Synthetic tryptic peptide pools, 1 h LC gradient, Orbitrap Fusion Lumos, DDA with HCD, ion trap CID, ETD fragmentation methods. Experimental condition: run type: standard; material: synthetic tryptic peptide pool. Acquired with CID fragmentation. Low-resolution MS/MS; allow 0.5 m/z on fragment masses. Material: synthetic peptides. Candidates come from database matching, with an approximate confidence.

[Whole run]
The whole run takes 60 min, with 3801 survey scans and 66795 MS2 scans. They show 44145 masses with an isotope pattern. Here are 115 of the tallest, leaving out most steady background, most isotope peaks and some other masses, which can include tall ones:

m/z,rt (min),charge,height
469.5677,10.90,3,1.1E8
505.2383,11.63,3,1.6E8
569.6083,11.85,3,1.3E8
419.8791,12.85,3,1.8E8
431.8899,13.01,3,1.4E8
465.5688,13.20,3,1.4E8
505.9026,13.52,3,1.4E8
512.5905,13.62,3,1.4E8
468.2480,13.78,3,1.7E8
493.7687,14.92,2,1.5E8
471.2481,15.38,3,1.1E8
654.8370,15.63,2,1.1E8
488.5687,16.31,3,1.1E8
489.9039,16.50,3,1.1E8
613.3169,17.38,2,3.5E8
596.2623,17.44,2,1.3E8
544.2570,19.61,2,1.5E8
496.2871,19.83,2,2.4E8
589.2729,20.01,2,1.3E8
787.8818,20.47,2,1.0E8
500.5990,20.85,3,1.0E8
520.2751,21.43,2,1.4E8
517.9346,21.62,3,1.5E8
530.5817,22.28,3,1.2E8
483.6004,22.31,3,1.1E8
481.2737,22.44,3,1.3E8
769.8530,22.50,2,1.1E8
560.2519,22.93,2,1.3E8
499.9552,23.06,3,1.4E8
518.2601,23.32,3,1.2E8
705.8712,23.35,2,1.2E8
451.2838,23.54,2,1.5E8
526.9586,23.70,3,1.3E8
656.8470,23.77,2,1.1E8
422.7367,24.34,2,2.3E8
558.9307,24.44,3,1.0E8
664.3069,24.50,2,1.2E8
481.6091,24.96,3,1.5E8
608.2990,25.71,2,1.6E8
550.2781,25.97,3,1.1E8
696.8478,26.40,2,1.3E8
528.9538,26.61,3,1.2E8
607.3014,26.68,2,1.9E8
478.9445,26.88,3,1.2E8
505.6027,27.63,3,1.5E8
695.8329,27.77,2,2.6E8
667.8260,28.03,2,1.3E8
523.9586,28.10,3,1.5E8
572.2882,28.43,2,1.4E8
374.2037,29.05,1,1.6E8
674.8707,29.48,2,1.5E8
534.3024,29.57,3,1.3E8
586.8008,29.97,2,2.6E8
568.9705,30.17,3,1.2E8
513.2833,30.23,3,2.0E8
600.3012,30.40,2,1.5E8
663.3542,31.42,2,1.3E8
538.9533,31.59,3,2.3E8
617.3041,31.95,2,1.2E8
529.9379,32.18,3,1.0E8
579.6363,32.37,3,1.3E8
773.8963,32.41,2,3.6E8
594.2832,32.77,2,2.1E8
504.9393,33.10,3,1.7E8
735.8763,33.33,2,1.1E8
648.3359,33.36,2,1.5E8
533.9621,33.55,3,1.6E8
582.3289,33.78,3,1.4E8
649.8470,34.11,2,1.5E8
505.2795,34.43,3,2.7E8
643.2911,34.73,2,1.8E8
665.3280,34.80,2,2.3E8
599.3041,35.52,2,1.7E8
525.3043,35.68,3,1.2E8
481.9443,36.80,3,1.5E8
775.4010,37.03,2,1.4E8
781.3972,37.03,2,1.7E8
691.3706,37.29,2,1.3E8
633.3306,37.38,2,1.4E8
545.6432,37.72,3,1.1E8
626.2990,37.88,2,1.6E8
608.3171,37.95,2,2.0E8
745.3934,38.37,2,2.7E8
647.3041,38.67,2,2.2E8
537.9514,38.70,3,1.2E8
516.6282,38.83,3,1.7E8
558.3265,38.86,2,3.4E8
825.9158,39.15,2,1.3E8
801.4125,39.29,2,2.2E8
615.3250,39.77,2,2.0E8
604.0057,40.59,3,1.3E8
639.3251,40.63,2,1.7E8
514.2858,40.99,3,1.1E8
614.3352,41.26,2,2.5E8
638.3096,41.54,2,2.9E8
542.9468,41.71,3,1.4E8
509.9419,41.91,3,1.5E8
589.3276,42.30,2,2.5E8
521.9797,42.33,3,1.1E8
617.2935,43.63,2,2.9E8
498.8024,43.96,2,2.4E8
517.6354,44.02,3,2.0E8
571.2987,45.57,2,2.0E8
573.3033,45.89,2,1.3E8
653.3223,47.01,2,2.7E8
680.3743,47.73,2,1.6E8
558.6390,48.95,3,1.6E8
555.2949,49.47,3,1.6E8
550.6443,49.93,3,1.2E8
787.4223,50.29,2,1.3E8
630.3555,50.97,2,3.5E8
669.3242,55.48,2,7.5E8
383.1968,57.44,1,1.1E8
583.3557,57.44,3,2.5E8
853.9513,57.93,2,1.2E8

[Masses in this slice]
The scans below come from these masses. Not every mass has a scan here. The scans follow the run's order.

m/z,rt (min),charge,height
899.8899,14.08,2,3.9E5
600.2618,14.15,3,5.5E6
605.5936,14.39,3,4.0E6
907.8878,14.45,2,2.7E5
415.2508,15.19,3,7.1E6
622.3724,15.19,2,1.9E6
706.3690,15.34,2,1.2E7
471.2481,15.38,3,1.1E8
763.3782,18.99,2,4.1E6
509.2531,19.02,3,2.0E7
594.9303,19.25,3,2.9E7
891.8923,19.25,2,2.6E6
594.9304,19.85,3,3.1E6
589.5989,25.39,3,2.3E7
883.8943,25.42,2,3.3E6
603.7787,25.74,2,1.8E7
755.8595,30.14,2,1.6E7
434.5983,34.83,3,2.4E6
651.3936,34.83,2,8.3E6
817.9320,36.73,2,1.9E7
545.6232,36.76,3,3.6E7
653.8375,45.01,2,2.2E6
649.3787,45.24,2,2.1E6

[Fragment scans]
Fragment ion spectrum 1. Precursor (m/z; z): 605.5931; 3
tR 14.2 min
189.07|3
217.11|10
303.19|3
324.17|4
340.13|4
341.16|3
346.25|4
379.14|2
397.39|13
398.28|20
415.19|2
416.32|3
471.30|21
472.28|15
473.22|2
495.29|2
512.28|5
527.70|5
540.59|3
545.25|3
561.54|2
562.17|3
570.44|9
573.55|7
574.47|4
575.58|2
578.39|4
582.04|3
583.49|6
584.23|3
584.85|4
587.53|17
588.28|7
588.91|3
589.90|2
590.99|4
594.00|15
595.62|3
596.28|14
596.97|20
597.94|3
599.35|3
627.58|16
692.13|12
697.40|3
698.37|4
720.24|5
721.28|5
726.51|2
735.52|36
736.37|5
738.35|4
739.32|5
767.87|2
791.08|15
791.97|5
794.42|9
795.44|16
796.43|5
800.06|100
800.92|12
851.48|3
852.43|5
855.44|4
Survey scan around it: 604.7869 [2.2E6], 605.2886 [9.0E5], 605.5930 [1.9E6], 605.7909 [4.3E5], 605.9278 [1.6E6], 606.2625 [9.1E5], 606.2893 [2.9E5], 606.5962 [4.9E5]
Assigned peaks: [(416.32, "y3 +QLR"), (545.25, "y4 +E"), (570.44, "y8^2"), (627.58, "y9^2 +N"), (735.52, "y11^2 +SE"), (800.06, "y12^2 +E"), (217.11, "b2 +SE"), (346.25, "b3 +E"), (398.28, "y3-H2O"), (791.08, "y12-H2O^2"), (415.19, "b4-H2O"), (189.07, "a2"), (692.13, "y10^2 or y5")]
Top candidate: SEESENRQM[Dioxidation]M[Oxidation]EQLR (high)

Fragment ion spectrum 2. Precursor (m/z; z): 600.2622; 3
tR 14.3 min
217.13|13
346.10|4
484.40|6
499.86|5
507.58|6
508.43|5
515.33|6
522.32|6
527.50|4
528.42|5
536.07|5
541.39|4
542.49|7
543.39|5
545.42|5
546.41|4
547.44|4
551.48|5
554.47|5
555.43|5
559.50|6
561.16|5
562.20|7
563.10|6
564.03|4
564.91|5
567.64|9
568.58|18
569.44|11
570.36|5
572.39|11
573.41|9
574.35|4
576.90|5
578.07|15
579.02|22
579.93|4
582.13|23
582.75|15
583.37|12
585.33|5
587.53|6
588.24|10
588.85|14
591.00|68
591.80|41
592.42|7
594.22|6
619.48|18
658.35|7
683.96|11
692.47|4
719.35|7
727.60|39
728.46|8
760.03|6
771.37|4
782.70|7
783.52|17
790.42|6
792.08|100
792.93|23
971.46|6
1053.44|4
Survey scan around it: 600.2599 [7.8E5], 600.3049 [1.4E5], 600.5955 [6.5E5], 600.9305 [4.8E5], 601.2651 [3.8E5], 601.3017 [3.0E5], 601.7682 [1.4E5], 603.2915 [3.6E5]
Against scan 1, this peptide measures about 15.99 Da lighter. Recurring here: scan 1's b2 and b3. Moved by the same mass, divided by the ion's charge: that scan's y9^2 to 619.48, y11^2 to 727.60, y12^2 to 792.08.
Assigned peaks: [(484.40, "y7^2"), (619.48, "y9^2 +NR"), (683.96, "y10^2 +E"), (727.60, "y11^2 +S"), (792.08, "y12^2 +E"), (217.13, "b2 +SE"), (346.10, "b3 +E")]
Top candidate: SEESENRQM[Oxidation]M[Oxidation]EQLR (very high)

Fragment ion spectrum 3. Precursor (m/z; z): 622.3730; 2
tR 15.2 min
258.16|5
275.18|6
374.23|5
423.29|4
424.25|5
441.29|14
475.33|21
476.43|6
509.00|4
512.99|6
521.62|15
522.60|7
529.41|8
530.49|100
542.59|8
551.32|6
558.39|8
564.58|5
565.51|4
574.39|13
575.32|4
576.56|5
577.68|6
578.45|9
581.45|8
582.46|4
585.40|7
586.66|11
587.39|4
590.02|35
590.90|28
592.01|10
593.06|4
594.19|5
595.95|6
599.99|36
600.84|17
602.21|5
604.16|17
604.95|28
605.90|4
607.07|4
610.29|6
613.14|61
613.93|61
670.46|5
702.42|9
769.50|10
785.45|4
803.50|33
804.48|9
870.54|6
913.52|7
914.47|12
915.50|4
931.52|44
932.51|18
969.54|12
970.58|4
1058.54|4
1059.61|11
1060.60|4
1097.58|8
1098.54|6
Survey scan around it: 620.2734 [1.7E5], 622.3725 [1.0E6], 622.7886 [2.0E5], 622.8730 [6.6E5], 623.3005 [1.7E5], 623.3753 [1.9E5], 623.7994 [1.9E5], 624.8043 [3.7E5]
Assigned peaks: [(275.18, "y2 +QK"), (374.23, "y3 +V"), (475.33, "y4 +T"), (574.39, "y5 +V"), (702.42, "y6 +Q"), (803.50, "y7 +T"), (931.52, "y8 +Q"), (1059.61, "y9 +K"), (530.49, "y9^2"), (441.29, "b4"), (670.46, "b6 +TQ"), (769.50, "b7 +V"), (870.54, "b8 +T"), (969.54, "b9 +V"), (1097.58, "b10 +Q"), (258.16, "y2-NH3"), (785.45, "y7-H2O"), (913.52, "y8-H2O"), (914.47, "y8-NH3"), (423.29, "b4-H2O"), (424.25, "b4-NH3"), (613.14, "prec-H2O^2"), (476.43, "y4 iso1"), (575.32, "y5 iso1"), (804.48, "y7 iso1"), (915.50, "y8-NH3 iso1"), (932.51, "y8 iso1"), (970.58, "b9 iso1"), (1060.60, "y9 iso1"), (1098.54, "b10 iso1")]
Top candidate: AIKQTQVTVQK (very high)

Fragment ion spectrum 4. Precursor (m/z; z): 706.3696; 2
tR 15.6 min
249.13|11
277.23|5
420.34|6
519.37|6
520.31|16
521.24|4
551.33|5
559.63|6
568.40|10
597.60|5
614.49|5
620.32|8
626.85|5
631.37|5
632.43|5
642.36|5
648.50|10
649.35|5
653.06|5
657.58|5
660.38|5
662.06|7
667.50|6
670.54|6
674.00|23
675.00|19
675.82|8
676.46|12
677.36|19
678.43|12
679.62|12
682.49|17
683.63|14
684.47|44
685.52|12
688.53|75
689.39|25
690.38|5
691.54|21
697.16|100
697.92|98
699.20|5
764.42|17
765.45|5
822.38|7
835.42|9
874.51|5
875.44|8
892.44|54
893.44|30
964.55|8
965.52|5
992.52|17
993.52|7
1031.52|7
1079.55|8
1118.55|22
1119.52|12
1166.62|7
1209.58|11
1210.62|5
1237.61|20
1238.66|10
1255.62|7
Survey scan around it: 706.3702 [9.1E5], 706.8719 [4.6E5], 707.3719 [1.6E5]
Assigned peaks: [(420.34, "y4"), (519.37, "y5 +V"), (620.32, "y6 +T"), (677.36, "y7 +G"), (764.42, "y8 +S"), (835.42, "y9 +A"), (892.44, "y10 +G"), (568.40, "y12^2 +SR"), (277.23, "b2 +YL"), (520.31, "b4 +SR"), (648.50, "b6 +GA"), (992.52, "b10"), (1079.55, "b11 +S"), (1166.62, "b12 +S"), (1237.61, "b13 +A"), (660.38, "y7-NH3"), (874.51, "y10-H2O"), (1031.52, "y11-NH3"), (1118.55, "y12-NH3"), (631.37, "b6-NH3"), (249.13, "a2"), (964.55, "a10"), (1209.58, "a13"), (697.16, "prec-H2O^2"), (521.24, "b4 iso1"), (649.35, "b6 iso1"), (765.45, "y8 iso1"), (993.52, "b10 iso1"), (1119.52, "y12-NH3 iso1"), (1238.66, "b13 iso1")]
Top candidate: YLSRGASGTVSSAR (very high)

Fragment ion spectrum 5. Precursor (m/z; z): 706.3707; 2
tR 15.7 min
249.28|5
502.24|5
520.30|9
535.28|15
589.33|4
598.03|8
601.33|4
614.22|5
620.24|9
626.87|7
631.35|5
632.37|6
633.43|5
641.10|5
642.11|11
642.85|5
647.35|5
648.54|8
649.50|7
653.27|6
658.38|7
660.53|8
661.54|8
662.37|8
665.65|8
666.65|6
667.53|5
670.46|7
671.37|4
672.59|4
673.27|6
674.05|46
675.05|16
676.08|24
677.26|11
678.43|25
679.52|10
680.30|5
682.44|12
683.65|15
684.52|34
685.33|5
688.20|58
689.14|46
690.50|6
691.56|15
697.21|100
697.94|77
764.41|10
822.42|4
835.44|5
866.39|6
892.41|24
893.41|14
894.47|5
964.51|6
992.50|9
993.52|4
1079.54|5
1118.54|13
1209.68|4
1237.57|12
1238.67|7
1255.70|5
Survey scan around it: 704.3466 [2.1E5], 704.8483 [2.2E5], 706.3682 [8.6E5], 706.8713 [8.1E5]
The same precursor as scan 4 and at about the same time. The peaks in common include scan 4's b4, b10, b11, b13, y6, y8, y9 and y10.
Assigned peaks: [(620.24, "y6"), (764.41, "y8 +SG"), (835.44, "y9 +A"), (892.41, "y10 +G"), (520.30, "b4"), (992.50, "b10"), (1079.54, "b11 +S"), (1237.57, "b13 +SA"), (1118.54, "y12-NH3"), (631.35, "b6-NH3"), (249.28, "a2"), (964.51, "a10"), (1209.68, "a13"), (697.21, "prec-H2O^2"), (993.52, "b10 iso1"), (1238.67, "b13 iso1")]
Top candidate: YLSRGASGTVSSAR (very high)

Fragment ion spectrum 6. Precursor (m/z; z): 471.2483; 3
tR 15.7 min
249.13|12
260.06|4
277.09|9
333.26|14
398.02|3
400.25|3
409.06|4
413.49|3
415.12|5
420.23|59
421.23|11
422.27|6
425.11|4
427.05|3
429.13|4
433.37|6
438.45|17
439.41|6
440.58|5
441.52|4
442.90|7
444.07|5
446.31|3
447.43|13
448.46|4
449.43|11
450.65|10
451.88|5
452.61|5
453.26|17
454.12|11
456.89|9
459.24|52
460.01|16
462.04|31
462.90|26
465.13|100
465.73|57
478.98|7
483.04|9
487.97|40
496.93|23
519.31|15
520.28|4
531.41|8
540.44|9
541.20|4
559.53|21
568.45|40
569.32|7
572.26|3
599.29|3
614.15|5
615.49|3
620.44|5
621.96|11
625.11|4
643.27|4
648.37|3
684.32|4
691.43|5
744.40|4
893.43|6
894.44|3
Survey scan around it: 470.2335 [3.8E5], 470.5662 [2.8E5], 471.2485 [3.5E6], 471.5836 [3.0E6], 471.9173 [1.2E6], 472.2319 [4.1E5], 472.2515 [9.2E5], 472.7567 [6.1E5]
Same neutral mass as scan 4, in a different charge state and at about the same time. Recurring here: that scan's b2, b6, y4, y5 and y12^2.
Assigned peaks: [(333.26, "y3 +SAR"), (420.23, "y4 +S"), (519.31, "y5 +V"), (568.45, "y12^2"), (277.09, "b2 +YL"), (648.37, "b6"), (893.43, "b9 +SGT"), (447.43, "b9^2"), (496.93, "b10^2 +V"), (540.44, "b11^2 +S"), (487.97, "b10-H2O^2"), (531.41, "b11-H2O^2"), (249.13, "a2"), (438.45, "b9-H2O^2 or y10-NH3^2"), (465.13, "prec-H2O^3"), (421.23, "y4 iso1"), (894.44, "b9 iso1")]
Top candidate: YLSRGASGTVSSAR (very high)

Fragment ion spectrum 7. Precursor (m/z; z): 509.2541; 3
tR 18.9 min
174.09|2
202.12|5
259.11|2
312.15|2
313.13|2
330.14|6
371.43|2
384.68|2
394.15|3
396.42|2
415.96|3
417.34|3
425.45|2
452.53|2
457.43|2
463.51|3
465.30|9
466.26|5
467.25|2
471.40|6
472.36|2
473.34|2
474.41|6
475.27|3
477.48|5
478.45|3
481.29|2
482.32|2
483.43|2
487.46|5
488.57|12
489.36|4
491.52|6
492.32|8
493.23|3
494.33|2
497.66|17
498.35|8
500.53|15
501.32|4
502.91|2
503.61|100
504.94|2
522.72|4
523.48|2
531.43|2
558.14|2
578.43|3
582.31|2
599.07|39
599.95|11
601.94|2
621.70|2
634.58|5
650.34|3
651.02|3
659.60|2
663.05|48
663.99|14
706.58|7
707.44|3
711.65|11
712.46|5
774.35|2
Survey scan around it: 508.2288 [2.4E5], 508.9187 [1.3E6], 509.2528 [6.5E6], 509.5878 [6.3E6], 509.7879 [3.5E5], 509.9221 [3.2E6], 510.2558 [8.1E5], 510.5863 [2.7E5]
Assigned peaks: [(394.15, "y3 +SC[Carbamidomethyl]K"), (465.30, "y4 +A"), (578.43, "y5 +L"), (599.07, "y10^2"), (634.58, "y11^2 +A"), (663.05, "y12^2 +G"), (706.58, "y13^2 +S"), (202.12, "b2 +NS"), (259.11, "b3 +G"), (330.14, "b4 +A"), (531.43, "b10^2"), (312.15, "b4-H2O"), (503.61, "prec-H2O^3")]
Top candidate: NSGAPRTTYLASC[Carbamidomethyl]K (very high)

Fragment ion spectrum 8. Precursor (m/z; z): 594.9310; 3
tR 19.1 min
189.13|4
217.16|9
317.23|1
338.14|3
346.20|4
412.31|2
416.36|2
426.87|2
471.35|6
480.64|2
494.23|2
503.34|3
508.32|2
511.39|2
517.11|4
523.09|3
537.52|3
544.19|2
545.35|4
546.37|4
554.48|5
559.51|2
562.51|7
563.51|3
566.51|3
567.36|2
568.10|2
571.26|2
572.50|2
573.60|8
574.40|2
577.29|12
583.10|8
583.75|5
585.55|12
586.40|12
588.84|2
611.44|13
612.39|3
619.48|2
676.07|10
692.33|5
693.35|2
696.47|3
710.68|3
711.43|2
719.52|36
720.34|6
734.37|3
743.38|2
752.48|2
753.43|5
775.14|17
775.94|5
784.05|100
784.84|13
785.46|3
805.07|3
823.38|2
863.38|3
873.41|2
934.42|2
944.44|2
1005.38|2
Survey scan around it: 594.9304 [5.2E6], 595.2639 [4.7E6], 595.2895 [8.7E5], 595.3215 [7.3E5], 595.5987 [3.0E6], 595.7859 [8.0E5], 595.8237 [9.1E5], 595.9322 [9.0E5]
Against scan 2, the neutral mass is about 15.99 Da lighter. Shared peaks include scan 2's b2 and b3. Shifted by that mass, divided by the ion's charge: that scan's y10^2 to 676.07, y11^2 to 719.52, y12^2 to 784.05.
Assigned peaks: [(545.35, "y4"), (692.33, "y5 +M[Oxidation]"), (823.38, "y6 +M"), (554.48, "y8^2 +RQ"), (676.07, "y10^2 +EN"), (719.52, "y11^2 +S"), (784.05, "y12^2 +E"), (217.16, "b2 +SE"), (346.20, "b3 +E"), (546.37, "b9^2"), (805.07, "b13^2"), (934.42, "y7-NH3"), (775.14, "y12-H2O^2"), (189.13, "a2"), (611.44, "y9^2 or b10-NH3^2"), (693.35, "y5 iso1")]
Top candidate: SEESENRQMM[Oxidation]EQLR (high) or SEESENRQM[Oxidation]MEQLR (very low)
The fragments leave the site open.

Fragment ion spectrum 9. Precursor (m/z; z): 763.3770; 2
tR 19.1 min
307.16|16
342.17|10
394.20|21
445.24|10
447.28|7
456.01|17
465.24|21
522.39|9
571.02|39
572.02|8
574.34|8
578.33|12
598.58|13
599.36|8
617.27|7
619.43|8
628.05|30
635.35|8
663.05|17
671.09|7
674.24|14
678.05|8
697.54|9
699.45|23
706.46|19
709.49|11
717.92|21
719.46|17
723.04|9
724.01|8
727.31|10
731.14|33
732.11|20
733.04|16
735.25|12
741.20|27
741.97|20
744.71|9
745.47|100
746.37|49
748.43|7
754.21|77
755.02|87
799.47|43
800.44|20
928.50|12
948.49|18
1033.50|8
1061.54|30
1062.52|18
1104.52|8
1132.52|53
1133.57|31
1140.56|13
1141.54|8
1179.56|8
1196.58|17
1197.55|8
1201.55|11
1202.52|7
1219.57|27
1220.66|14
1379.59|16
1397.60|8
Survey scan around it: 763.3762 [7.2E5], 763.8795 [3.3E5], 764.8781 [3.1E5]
Same neutral mass as scan 7, at another charge and at about the same time. Recurring here: scan 7's y3, y4, y5, y12^2 and y13^2.
Assigned peaks: [(307.16, "y2 +C[Carbamidomethyl]K"), (394.20, "y3 +S"), (465.24, "y4 +A"), (578.33, "y5 +L"), (741.20, "y6 +Y"), (1196.58, "y10"), (663.05, "y12^2 +GA"), (706.46, "y13^2 +S"), (948.49, "b9"), (1061.54, "b10 +L"), (1132.52, "b11 +A"), (1219.57, "b12 +S"), (1379.59, "b13 +C[Carbamidomethyl]"), (447.28, "y4-H2O"), (1179.56, "y10-NH3"), (1201.55, "b12-H2O"), (1033.50, "a10"), (1104.52, "a11"), (754.21, "prec-H2O^2"), (1062.52, "b10 iso1"), (1133.57, "b11 iso1"), (1197.55, "y10 iso1"), (1220.66, "b12 iso1")]
Top candidate: NSGAPRTTYLASC[Carbamidomethyl]K (very high)

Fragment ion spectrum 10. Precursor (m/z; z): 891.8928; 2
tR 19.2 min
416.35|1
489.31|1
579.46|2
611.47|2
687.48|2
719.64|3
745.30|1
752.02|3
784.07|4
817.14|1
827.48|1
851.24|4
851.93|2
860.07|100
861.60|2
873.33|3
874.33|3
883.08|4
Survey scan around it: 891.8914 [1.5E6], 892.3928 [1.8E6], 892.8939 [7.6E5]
Assigned peaks: [(416.35, "y3 +QLR"), (719.64, "y11^2"), (784.07, "y12^2 +E"), (883.08, "prec-H2O^2")]
Top candidate: SEESENRQM[Oxidation]MEQLR (low) or SEESENRQMM[Oxidation]EQLR (low)
The fragments leave the site open.

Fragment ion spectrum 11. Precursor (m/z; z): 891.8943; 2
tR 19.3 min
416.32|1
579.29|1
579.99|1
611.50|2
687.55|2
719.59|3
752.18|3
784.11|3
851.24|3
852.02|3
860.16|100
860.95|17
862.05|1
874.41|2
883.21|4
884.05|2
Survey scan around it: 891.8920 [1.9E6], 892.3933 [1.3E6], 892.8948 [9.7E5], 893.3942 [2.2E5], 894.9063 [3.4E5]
Assigned peaks: [(416.32, "y3 +QLR"), (611.50, "y9^2"), (719.59, "y11^2 +SE"), (784.11, "y12^2 +E")]
Top candidate: SEESENRQM[Oxidation]MEQLR (low) or SEESENRQMM[Oxidation]EQLR (low)
The fragments leave the site open.

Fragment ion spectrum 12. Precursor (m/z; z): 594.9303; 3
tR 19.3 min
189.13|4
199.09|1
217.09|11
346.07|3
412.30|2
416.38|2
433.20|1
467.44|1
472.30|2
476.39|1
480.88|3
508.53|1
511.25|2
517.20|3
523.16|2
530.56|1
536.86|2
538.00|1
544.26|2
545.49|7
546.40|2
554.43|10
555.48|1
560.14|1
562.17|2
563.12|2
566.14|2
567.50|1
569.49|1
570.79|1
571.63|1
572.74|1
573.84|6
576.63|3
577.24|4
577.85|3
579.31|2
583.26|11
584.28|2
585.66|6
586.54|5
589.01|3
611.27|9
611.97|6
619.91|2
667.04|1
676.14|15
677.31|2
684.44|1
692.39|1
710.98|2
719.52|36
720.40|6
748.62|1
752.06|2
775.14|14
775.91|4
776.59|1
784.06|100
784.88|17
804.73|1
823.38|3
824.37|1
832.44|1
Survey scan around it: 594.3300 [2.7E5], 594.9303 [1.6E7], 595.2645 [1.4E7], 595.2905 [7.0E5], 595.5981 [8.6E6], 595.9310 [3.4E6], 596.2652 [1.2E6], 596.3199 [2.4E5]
Same precursor as scan 8 and at about the same time. Recurring here: that scan's b2, b3, y6, y8^2, y11^2 and y12^2.
Assigned peaks: [(416.38, "y3 +QLR"), (823.38, "y6 +MM[Oxidation]E"), (554.43, "y8^2 +RQ"), (719.52, "y11^2 +SEN"), (784.06, "y12^2 +E"), (217.09, "b2 +SE"), (346.07, "b3 +E"), (480.88, "b8^2"), (775.14, "y12-H2O^2"), (189.13, "a2"), (676.14, "b6 or y10^2"), (824.37, "y6 iso1")]
Top candidate: SEESENRQMM[Oxidation]EQLR (moderate) or SEESENRQM[Oxidation]MEQLR (very low)
The fragments leave the site open.

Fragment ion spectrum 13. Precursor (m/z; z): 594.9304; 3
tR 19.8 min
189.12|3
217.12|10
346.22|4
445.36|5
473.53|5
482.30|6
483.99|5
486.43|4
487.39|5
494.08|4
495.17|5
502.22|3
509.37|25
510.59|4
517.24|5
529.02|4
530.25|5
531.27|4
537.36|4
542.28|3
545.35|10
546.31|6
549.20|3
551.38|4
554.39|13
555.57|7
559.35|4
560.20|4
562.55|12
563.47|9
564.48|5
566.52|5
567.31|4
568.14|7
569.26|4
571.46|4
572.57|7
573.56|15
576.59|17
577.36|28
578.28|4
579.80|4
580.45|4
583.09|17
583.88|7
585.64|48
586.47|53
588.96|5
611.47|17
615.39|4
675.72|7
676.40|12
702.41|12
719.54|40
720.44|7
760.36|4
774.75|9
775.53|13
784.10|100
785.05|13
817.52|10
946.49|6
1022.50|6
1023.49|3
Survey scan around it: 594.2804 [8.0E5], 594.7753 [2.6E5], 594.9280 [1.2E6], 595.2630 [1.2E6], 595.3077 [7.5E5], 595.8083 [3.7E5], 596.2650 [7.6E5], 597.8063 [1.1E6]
The same precursor as scan 8. A modification may sit on another residue here, which would move the fragments between the two sites. Shared peaks include that scan's b2, b3, y4, y11^2 and y12^2.
Assigned peaks: [(545.35, "y4"), (676.40, "y5 +M"), (611.47, "y9^2"), (719.54, "y11^2 +SE"), (784.10, "y12^2 +E"), (217.12, "b2 +SE"), (346.22, "b3 +E"), (189.12, "a2"), (554.39, "b9^2 or y8^2")]
Top candidate: SEESENRQM[Oxidation]MEQLR (moderate) or SEESENRQMM[Oxidation]EQLR (very low)
The fragments leave the site open.

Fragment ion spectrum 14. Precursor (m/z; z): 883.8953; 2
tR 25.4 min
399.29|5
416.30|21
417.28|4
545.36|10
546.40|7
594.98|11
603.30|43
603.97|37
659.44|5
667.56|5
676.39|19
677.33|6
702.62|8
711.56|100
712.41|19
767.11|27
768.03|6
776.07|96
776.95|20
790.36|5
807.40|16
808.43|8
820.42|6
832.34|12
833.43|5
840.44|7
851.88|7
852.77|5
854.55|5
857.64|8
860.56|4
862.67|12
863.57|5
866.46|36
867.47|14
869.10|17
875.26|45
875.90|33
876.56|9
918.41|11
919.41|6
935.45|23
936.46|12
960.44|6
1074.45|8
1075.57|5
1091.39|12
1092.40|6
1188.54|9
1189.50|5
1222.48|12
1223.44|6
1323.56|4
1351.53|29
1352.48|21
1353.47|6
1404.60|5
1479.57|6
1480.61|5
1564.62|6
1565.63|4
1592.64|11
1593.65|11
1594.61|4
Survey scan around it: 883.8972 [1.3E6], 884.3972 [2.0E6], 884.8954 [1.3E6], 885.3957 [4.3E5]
Against scan 8, the neutral mass is about 16.00 Da lighter. Shared peaks include that scan's y4. Moved by the same mass, divided by the ion's charge: scan 8's y5 to 676.39, y6 to 807.40, y11^2 to 711.56, y12^2 to 776.07.
Assigned peaks: [(416.30, "y3 +QLR"), (545.36, "y4 +E"), (676.39, "y5 +M"), (807.40, "y6 +M"), (935.45, "y7 +Q"), (603.30, "y9^2 +NR"), (711.56, "y11^2 +SE"), (776.07, "y12^2 +E"), (840.44, "y13^2 +E"), (832.34, "b7"), (960.44, "b8 +Q"), (1091.39, "b9 +M"), (1222.48, "b10 +M"), (1351.53, "b11 +E"), (1479.57, "b12 +Q"), (1592.64, "b13 +L"), (399.29, "y3-NH3"), (790.36, "y6-NH3"), (918.41, "y7-NH3"), (1188.54, "y9-NH3"), (1404.60, "y11-NH3"), (767.11, "y12-H2O^2"), (1323.56, "a11"), (1564.62, "a13"), (875.26, "prec-H2O^2"), (417.28, "y3 iso1"), (677.33, "y5 iso1"), (808.43, "y6 iso1"), (833.43, "b7 iso1"), (919.41, "y7-NH3 iso1"), (936.46, "y7 iso1"), (1092.40, "b9 iso1"), (1189.50, "y9-NH3 iso1"), (1223.44, "b10 iso1"), (1352.48, "b11 iso1"), (1480.61, "b12 iso1"), (1593.65, "b13 iso1")]
Top candidate: SEESENRQMMEQLR (very high)

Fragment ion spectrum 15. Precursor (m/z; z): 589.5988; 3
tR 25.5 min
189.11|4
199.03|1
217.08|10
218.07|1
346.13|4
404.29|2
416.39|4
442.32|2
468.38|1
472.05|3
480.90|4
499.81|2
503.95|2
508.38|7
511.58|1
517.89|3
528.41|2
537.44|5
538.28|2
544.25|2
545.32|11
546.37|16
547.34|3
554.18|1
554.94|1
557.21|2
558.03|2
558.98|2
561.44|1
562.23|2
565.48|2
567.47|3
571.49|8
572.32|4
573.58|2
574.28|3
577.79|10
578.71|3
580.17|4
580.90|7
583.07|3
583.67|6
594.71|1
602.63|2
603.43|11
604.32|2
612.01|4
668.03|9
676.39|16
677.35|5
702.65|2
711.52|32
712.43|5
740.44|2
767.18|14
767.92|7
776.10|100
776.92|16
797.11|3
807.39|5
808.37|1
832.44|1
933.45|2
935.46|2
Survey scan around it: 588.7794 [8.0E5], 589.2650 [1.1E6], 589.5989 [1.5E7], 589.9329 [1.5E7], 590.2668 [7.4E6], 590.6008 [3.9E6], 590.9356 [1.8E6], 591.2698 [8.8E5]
The same neutral mass as scan 14, at another charge and at about the same time. Shared peaks include that scan's y3, y4, y5, y6, y9^2, y11^2 and y12^2.
Assigned peaks: [(416.39, "y3 +QLR"), (545.32, "y4 +E"), (676.39, "y5 +M"), (807.39, "y6 +M"), (603.43, "y9^2 +NRQ"), (668.03, "y10^2 +E"), (711.52, "y11^2 +S"), (776.10, "y12^2 +E"), (217.08, "b2 +SE"), (346.13, "b3 +E"), (562.23, "b5 +SE"), (480.90, "b8^2 +NRQ"), (612.01, "b10^2 +MM"), (797.11, "b13^2 +EQL"), (189.11, "a2"), (546.37, "b9^2 or y8^2"), (767.18, "y12-H2O^2 or y12-NH3^2"), (677.35, "y5 iso1"), (808.37, "y6 iso1")]
Top candidate: SEESENRQMMEQLR (very high)

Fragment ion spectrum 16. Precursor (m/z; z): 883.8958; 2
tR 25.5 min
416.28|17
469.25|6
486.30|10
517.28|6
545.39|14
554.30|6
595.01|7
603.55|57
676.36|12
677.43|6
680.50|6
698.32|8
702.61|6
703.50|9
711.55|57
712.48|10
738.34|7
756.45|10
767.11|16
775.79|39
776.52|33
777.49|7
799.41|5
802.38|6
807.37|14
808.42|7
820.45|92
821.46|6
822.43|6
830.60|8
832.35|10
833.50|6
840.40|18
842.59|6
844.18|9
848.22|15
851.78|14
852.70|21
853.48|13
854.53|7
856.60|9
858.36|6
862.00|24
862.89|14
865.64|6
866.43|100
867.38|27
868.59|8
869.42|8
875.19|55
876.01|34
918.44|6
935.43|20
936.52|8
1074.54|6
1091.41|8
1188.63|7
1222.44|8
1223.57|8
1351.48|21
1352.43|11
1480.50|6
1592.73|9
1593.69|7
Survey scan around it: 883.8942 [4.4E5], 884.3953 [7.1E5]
The same precursor as scan 14 and at about the same time. The peaks in common include scan 14's y4, y5, y6, y7, y9^2, y11^2, y12^2 and y13^2.
Assigned peaks: [(416.28, "y3 +QLR"), (545.39, "y4 +E"), (676.36, "y5 +M"), (807.37, "y6 +M"), (935.43, "y7 +Q"), (603.55, "y9^2 +NR"), (711.55, "y11^2 +SE"), (775.79, "y12^2 +E"), (840.40, "y13^2 +E"), (832.35, "b7"), (1091.41, "b9 +QM"), (1222.44, "b10 +M"), (1351.48, "b11 +E"), (1592.73, "b13 +QL"), (918.44, "y7-NH3"), (1188.63, "y9-NH3"), (767.11, "y12-H2O^2"), (875.19, "prec-H2O^2"), (677.43, "y5 iso1"), (808.42, "y6 iso1"), (833.50, "b7 iso1"), (936.52, "y7 iso1"), (1352.43, "b11 iso1"), (1593.69, "b13 iso1")]
Top candidate: SEESENRQMMEQLR (very high)

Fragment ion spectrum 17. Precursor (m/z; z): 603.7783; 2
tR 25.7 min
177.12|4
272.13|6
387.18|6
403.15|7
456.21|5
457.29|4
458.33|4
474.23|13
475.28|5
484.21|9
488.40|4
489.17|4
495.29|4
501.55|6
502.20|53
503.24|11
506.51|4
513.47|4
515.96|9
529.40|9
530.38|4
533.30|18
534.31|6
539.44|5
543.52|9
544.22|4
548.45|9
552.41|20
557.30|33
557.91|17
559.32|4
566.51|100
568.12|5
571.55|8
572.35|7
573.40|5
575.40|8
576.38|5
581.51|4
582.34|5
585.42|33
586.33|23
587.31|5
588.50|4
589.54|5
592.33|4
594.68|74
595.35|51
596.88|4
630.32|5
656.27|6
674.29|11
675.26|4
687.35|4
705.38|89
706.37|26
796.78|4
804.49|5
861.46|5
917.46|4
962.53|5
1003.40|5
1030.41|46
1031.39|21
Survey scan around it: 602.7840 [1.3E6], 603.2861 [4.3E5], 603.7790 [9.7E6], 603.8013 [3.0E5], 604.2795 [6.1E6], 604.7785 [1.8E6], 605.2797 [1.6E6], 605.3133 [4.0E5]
Assigned peaks: [(177.12, "y2 +TG"), (533.30, "y5 +KDL"), (705.38, "y7 +TA"), (804.49, "y8 +V"), (861.46, "y9 +G"), (403.15, "b4"), (502.20, "b5 +V"), (674.29, "b7 +TA"), (917.46, "b9 +KD"), (1030.41, "b10 +L"), (515.96, "b10^2"), (566.51, "b11^2 +T"), (272.13, "y3-H2O"), (387.18, "y4-H2O"), (687.35, "y7-H2O"), (484.21, "b5-H2O"), (656.27, "b7-H2O"), (474.23, "a5"), (594.68, "prec-H2O^2"), (503.24, "b5 iso1"), (534.31, "y5 iso1"), (675.26, "b7 iso1"), (706.37, "y7 iso1"), (1031.39, "b10 iso1")]
Top candidate: DDDGVTAKDLTG (very high)

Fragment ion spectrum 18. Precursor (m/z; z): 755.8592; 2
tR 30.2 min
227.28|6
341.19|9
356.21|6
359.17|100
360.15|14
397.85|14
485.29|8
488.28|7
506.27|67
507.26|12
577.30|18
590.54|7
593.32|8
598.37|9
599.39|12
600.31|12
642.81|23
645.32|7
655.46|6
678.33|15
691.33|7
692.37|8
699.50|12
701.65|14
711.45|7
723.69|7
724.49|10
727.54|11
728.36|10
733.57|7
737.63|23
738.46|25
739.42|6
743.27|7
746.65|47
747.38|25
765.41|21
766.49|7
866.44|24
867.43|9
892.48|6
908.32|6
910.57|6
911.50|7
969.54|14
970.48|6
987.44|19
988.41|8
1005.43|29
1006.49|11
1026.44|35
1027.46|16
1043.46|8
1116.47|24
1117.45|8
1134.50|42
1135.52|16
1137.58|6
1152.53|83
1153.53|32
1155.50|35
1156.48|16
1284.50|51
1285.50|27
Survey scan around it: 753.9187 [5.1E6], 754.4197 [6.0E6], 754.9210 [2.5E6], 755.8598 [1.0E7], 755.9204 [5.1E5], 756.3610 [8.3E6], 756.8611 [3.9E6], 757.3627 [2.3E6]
Assigned peaks: [(359.17, "y3 +PDK"), (506.27, "y4 +F"), (577.30, "y5 +A"), (678.33, "y6 +T"), (765.41, "y7 +S"), (866.44, "y8 +T"), (1026.44, "y9 +C[Carbamidomethyl]"), (1155.50, "y10 +E"), (1284.50, "y11 +E"), (642.81, "y11^2"), (699.50, "y12^2 +L"), (227.28, "b2 +LL"), (356.21, "b3 +E"), (485.29, "b4 +E"), (645.32, "b5 +C[Carbamidomethyl]"), (1005.43, "b9"), (1152.53, "b10 +F"), (341.19, "y3-H2O"), (488.28, "y4-H2O"), (1137.58, "y10-H2O"), (987.44, "b9-H2O"), (1134.50, "b10-H2O"), (746.65, "prec-H2O^2"), (360.15, "y3 iso1"), (507.26, "y4 iso1"), (766.49, "y7 iso1"), (867.43, "y8 iso1"), (988.41, "b9-H2O iso1"), (1006.49, "b9 iso1"), (1027.46, "y9 iso1"), (1135.52, "b10-H2O iso1"), (1153.53, "b10 iso1"), (1156.48, "y10 iso1"), (1285.50, "y11 iso1")]
Top candidate: LLEEC[Carbamidomethyl]TSTAFPDK (very high)

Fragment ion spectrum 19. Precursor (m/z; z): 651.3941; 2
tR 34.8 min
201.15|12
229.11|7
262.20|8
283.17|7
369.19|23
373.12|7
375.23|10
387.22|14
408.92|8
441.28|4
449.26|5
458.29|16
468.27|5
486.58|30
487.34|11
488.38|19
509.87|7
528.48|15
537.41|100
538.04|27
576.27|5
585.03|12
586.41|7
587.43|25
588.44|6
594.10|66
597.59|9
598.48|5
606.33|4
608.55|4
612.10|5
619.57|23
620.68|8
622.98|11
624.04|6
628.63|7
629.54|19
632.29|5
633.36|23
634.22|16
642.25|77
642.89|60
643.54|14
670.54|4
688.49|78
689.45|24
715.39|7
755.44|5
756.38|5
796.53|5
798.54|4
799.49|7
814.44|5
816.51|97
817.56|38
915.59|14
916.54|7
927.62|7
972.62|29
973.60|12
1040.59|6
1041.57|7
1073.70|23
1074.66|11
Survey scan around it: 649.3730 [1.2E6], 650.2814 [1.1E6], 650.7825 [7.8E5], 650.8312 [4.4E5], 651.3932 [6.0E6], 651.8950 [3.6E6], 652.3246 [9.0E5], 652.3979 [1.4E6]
Assigned peaks: [(262.20, "y2 +SR"), (375.23, "y3 +I"), (488.38, "y4 +L"), (587.43, "y5 +V"), (688.49, "y6 +T"), (816.51, "y7 +K"), (408.92, "y7^2"), (915.59, "y8 +V"), (972.62, "y9 +G"), (1073.70, "y10 +T"), (537.41, "y10^2"), (594.10, "y11^2 +I"), (229.11, "b2 +DI"), (387.22, "b4 +TG"), (715.39, "b7 +VKT"), (814.44, "b8 +V"), (927.62, "b9 +L"), (1040.59, "b10 +I"), (670.54, "y6-H2O"), (798.54, "y7-H2O"), (799.49, "y7-NH3"), (528.48, "y10-H2O^2"), (585.03, "y11-H2O^2"), (369.19, "b4-H2O"), (468.27, "b5-H2O"), (796.53, "b8-H2O"), (201.15, "a2"), (586.41, "a6"), (458.29, "a5 or y8^2"), (642.25, "prec-H2O^2"), (588.44, "y5 iso1"), (689.45, "y6 iso1"), (817.56, "y7 iso1"), (916.54, "y8 iso1"), (973.60, "y9 iso1"), (1074.66, "y10 iso1")]
Top candidate: DITGVKTVLISR (very high)

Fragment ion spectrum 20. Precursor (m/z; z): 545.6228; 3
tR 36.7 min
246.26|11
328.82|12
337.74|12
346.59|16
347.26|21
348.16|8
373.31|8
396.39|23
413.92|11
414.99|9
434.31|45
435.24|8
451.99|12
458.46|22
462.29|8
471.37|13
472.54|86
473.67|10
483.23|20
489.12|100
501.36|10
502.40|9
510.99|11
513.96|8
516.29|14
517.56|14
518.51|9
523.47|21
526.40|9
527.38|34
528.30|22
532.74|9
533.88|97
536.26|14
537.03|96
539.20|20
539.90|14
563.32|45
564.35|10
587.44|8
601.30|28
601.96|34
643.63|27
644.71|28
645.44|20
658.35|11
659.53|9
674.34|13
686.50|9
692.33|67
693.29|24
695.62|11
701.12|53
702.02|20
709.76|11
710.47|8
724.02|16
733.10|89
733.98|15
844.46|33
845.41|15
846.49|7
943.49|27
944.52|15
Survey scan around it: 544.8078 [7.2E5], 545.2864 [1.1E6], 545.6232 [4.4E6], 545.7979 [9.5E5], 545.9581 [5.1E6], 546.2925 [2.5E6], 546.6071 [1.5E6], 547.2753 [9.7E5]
Assigned peaks: [(246.26, "y2 +AR"), (347.26, "y3 +T"), (434.31, "y4 +S"), (563.32, "y5 +E"), (692.33, "y6 +E"), (733.10, "y12^2"), (658.35, "b6"), (844.46, "b7 +W"), (943.49, "b8 +V"), (472.54, "b8^2"), (537.03, "b9^2 +E"), (601.30, "b10^2 +E"), (695.62, "b12^2 +ST"), (674.34, "y6-H2O"), (413.92, "b7-H2O^2"), (686.50, "b12-H2O^2"), (396.39, "y7^2 or b4"), (489.12, "y12^3 or y8^2"), (539.90, "prec-H2O^3"), (435.24, "y4 iso1"), (564.35, "y5 iso1"), (693.29, "y6 iso1"), (845.41, "b7 iso1"), (944.52, "b8 iso1")]
Top candidate: GLPKVYWVEESTAR (very high)

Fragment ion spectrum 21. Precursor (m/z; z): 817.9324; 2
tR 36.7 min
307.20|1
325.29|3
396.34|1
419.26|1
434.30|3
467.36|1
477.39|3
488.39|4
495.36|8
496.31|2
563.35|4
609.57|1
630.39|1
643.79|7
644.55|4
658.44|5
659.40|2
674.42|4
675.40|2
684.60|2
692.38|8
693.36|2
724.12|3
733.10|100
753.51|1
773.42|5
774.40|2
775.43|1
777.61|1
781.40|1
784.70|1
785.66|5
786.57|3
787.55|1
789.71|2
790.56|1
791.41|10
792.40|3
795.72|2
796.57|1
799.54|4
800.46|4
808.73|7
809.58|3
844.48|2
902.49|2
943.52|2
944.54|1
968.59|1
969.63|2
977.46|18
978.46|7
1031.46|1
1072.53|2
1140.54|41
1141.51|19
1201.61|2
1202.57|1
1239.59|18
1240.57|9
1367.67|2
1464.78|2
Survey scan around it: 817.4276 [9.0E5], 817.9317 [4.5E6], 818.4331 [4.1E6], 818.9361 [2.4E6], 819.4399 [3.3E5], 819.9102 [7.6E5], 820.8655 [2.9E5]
Same neutral mass as scan 20, in a different charge state and at about the same time. Recurring here: scan 20's b6, b7, b8, y4, y5, y6 and y12^2.
Assigned peaks: [(434.30, "y4"), (563.35, "y5 +E"), (692.38, "y6 +E"), (791.41, "y7 +V"), (977.46, "y8 +W"), (1140.54, "y9 +Y"), (1239.59, "y10 +V"), (733.10, "y12^2 +PK"), (789.71, "y13^2 +L"), (495.36, "b5"), (658.44, "b6 +Y"), (844.48, "b7 +W"), (943.52, "b8 +V"), (1201.61, "b10 +EE"), (674.42, "y6-H2O"), (773.42, "y7-H2O"), (477.39, "b5-H2O"), (496.31, "b5 iso1"), (659.40, "b6 iso1"), (693.36, "y6 iso1"), (792.40, "y7 iso1"), (944.54, "b8 iso1"), (978.46, "y8 iso1"), (1141.51, "y9 iso1"), (1202.57, "b10 iso1"), (1240.57, "y10 iso1")]
Top candidate: GLPKVYWVEESTAR (very high)

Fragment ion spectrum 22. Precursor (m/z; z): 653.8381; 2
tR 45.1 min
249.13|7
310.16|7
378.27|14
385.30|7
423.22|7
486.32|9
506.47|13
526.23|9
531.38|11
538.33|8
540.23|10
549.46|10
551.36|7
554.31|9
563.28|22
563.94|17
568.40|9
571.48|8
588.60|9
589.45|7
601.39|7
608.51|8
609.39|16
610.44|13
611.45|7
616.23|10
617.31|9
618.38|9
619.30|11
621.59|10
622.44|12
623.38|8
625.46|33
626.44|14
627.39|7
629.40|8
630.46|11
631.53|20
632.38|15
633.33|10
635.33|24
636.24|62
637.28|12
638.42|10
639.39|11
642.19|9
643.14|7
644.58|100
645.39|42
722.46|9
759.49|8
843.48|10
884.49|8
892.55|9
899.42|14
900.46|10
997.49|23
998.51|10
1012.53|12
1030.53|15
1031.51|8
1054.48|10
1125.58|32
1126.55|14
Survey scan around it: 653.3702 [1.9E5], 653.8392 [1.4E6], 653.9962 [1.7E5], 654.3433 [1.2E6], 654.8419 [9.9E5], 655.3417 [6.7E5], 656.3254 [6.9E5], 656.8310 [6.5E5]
Assigned peaks: [(310.16, "y3 +GAY"), (423.22, "y4 +L"), (538.33, "y5 +D"), (1030.53, "y9"), (385.30, "b6^2"), (884.49, "b7 +D"), (997.49, "b8 +L"), (1054.48, "b9 +G"), (1125.58, "b10 +A"), (899.42, "y8-H2O"), (1012.53, "y9-H2O"), (249.13, "a2"), (644.58, "prec-H2O^2"), (998.51, "b8 iso1"), (1031.51, "y9 iso1"), (1126.55, "b10 iso1")]
Top candidate: YIIEHIDLGAY (very high)

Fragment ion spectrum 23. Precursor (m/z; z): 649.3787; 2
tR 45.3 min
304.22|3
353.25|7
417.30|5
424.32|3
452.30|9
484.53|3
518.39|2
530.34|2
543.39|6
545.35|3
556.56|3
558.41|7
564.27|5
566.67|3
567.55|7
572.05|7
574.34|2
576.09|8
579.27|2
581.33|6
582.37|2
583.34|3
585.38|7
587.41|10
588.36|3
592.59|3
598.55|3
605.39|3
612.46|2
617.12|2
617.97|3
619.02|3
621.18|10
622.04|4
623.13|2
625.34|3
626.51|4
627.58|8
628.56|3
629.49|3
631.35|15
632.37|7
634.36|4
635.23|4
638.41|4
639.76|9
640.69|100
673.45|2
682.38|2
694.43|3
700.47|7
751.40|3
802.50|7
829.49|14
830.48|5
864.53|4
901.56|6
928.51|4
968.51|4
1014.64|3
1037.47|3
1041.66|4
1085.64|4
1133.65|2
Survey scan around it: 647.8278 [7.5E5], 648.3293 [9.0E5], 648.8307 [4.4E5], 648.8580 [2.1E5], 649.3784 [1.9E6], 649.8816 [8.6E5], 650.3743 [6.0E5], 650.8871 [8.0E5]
Assigned peaks: [(304.22, "y2 +RE"), (417.30, "y3 +L"), (530.34, "y4 +L"), (587.41, "y5 +G"), (700.47, "y6 +L"), (829.49, "y7 +E"), (928.51, "y8 +V"), (1041.66, "y9 +L"), (576.09, "b10^2"), (682.38, "y6-H2O"), (353.25, "b3-NH3"), (452.30, "b4-NH3"), (581.33, "b5-NH3"), (694.43, "b6-NH3"), (751.40, "b7-NH3"), (864.53, "b8-NH3"), (1133.65, "b10-NH3"), (640.69, "prec-H2O^2"), (582.37, "b5-NH3 iso1"), (588.36, "y5 iso1"), (830.48, "y7 iso1")]
Top candidate: QQLVELGLLRE (very high)

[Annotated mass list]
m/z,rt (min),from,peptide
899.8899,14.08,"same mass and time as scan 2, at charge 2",SEESENRQM[Oxidation]M[Oxidation]EQLR
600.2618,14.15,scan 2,SEESENRQM[Oxidation]M[Oxidation]EQLR
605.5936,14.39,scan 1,SEESENRQM[Dioxidation]M[Oxidation]EQLR
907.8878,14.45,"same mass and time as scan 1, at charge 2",SEESENRQM[Dioxidation]M[Oxidation]EQLR
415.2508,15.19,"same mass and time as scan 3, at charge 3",AIKQTQVTVQK
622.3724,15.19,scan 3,AIKQTQVTVQK
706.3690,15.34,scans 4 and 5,YLSRGASGTVSSAR
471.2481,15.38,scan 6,YLSRGASGTVSSAR
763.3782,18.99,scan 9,NSGAPRTTYLASC[Carbamidomethyl]K
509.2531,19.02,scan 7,NSGAPRTTYLASC[Carbamidomethyl]K
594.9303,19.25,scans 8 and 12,SEESENRQMM[Oxidation]EQLR (site uncertain)
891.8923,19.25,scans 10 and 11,SEESENRQM[Oxidation]MEQLR (site uncertain)
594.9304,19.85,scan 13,SEESENRQM[Oxidation]MEQLR (site uncertain)
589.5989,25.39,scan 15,SEESENRQMMEQLR
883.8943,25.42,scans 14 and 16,SEESENRQMMEQLR
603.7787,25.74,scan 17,DDDGVTAKDLTG
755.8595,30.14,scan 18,LLEEC[Carbamidomethyl]TSTAFPDK
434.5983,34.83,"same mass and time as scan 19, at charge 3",DITGVKTVLISR
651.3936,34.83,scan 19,DITGVKTVLISR
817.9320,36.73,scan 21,GLPKVYWVEESTAR
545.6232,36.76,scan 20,GLPKVYWVEESTAR
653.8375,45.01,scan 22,YIIEHIDLGAY
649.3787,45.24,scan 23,QQLVELGLLRE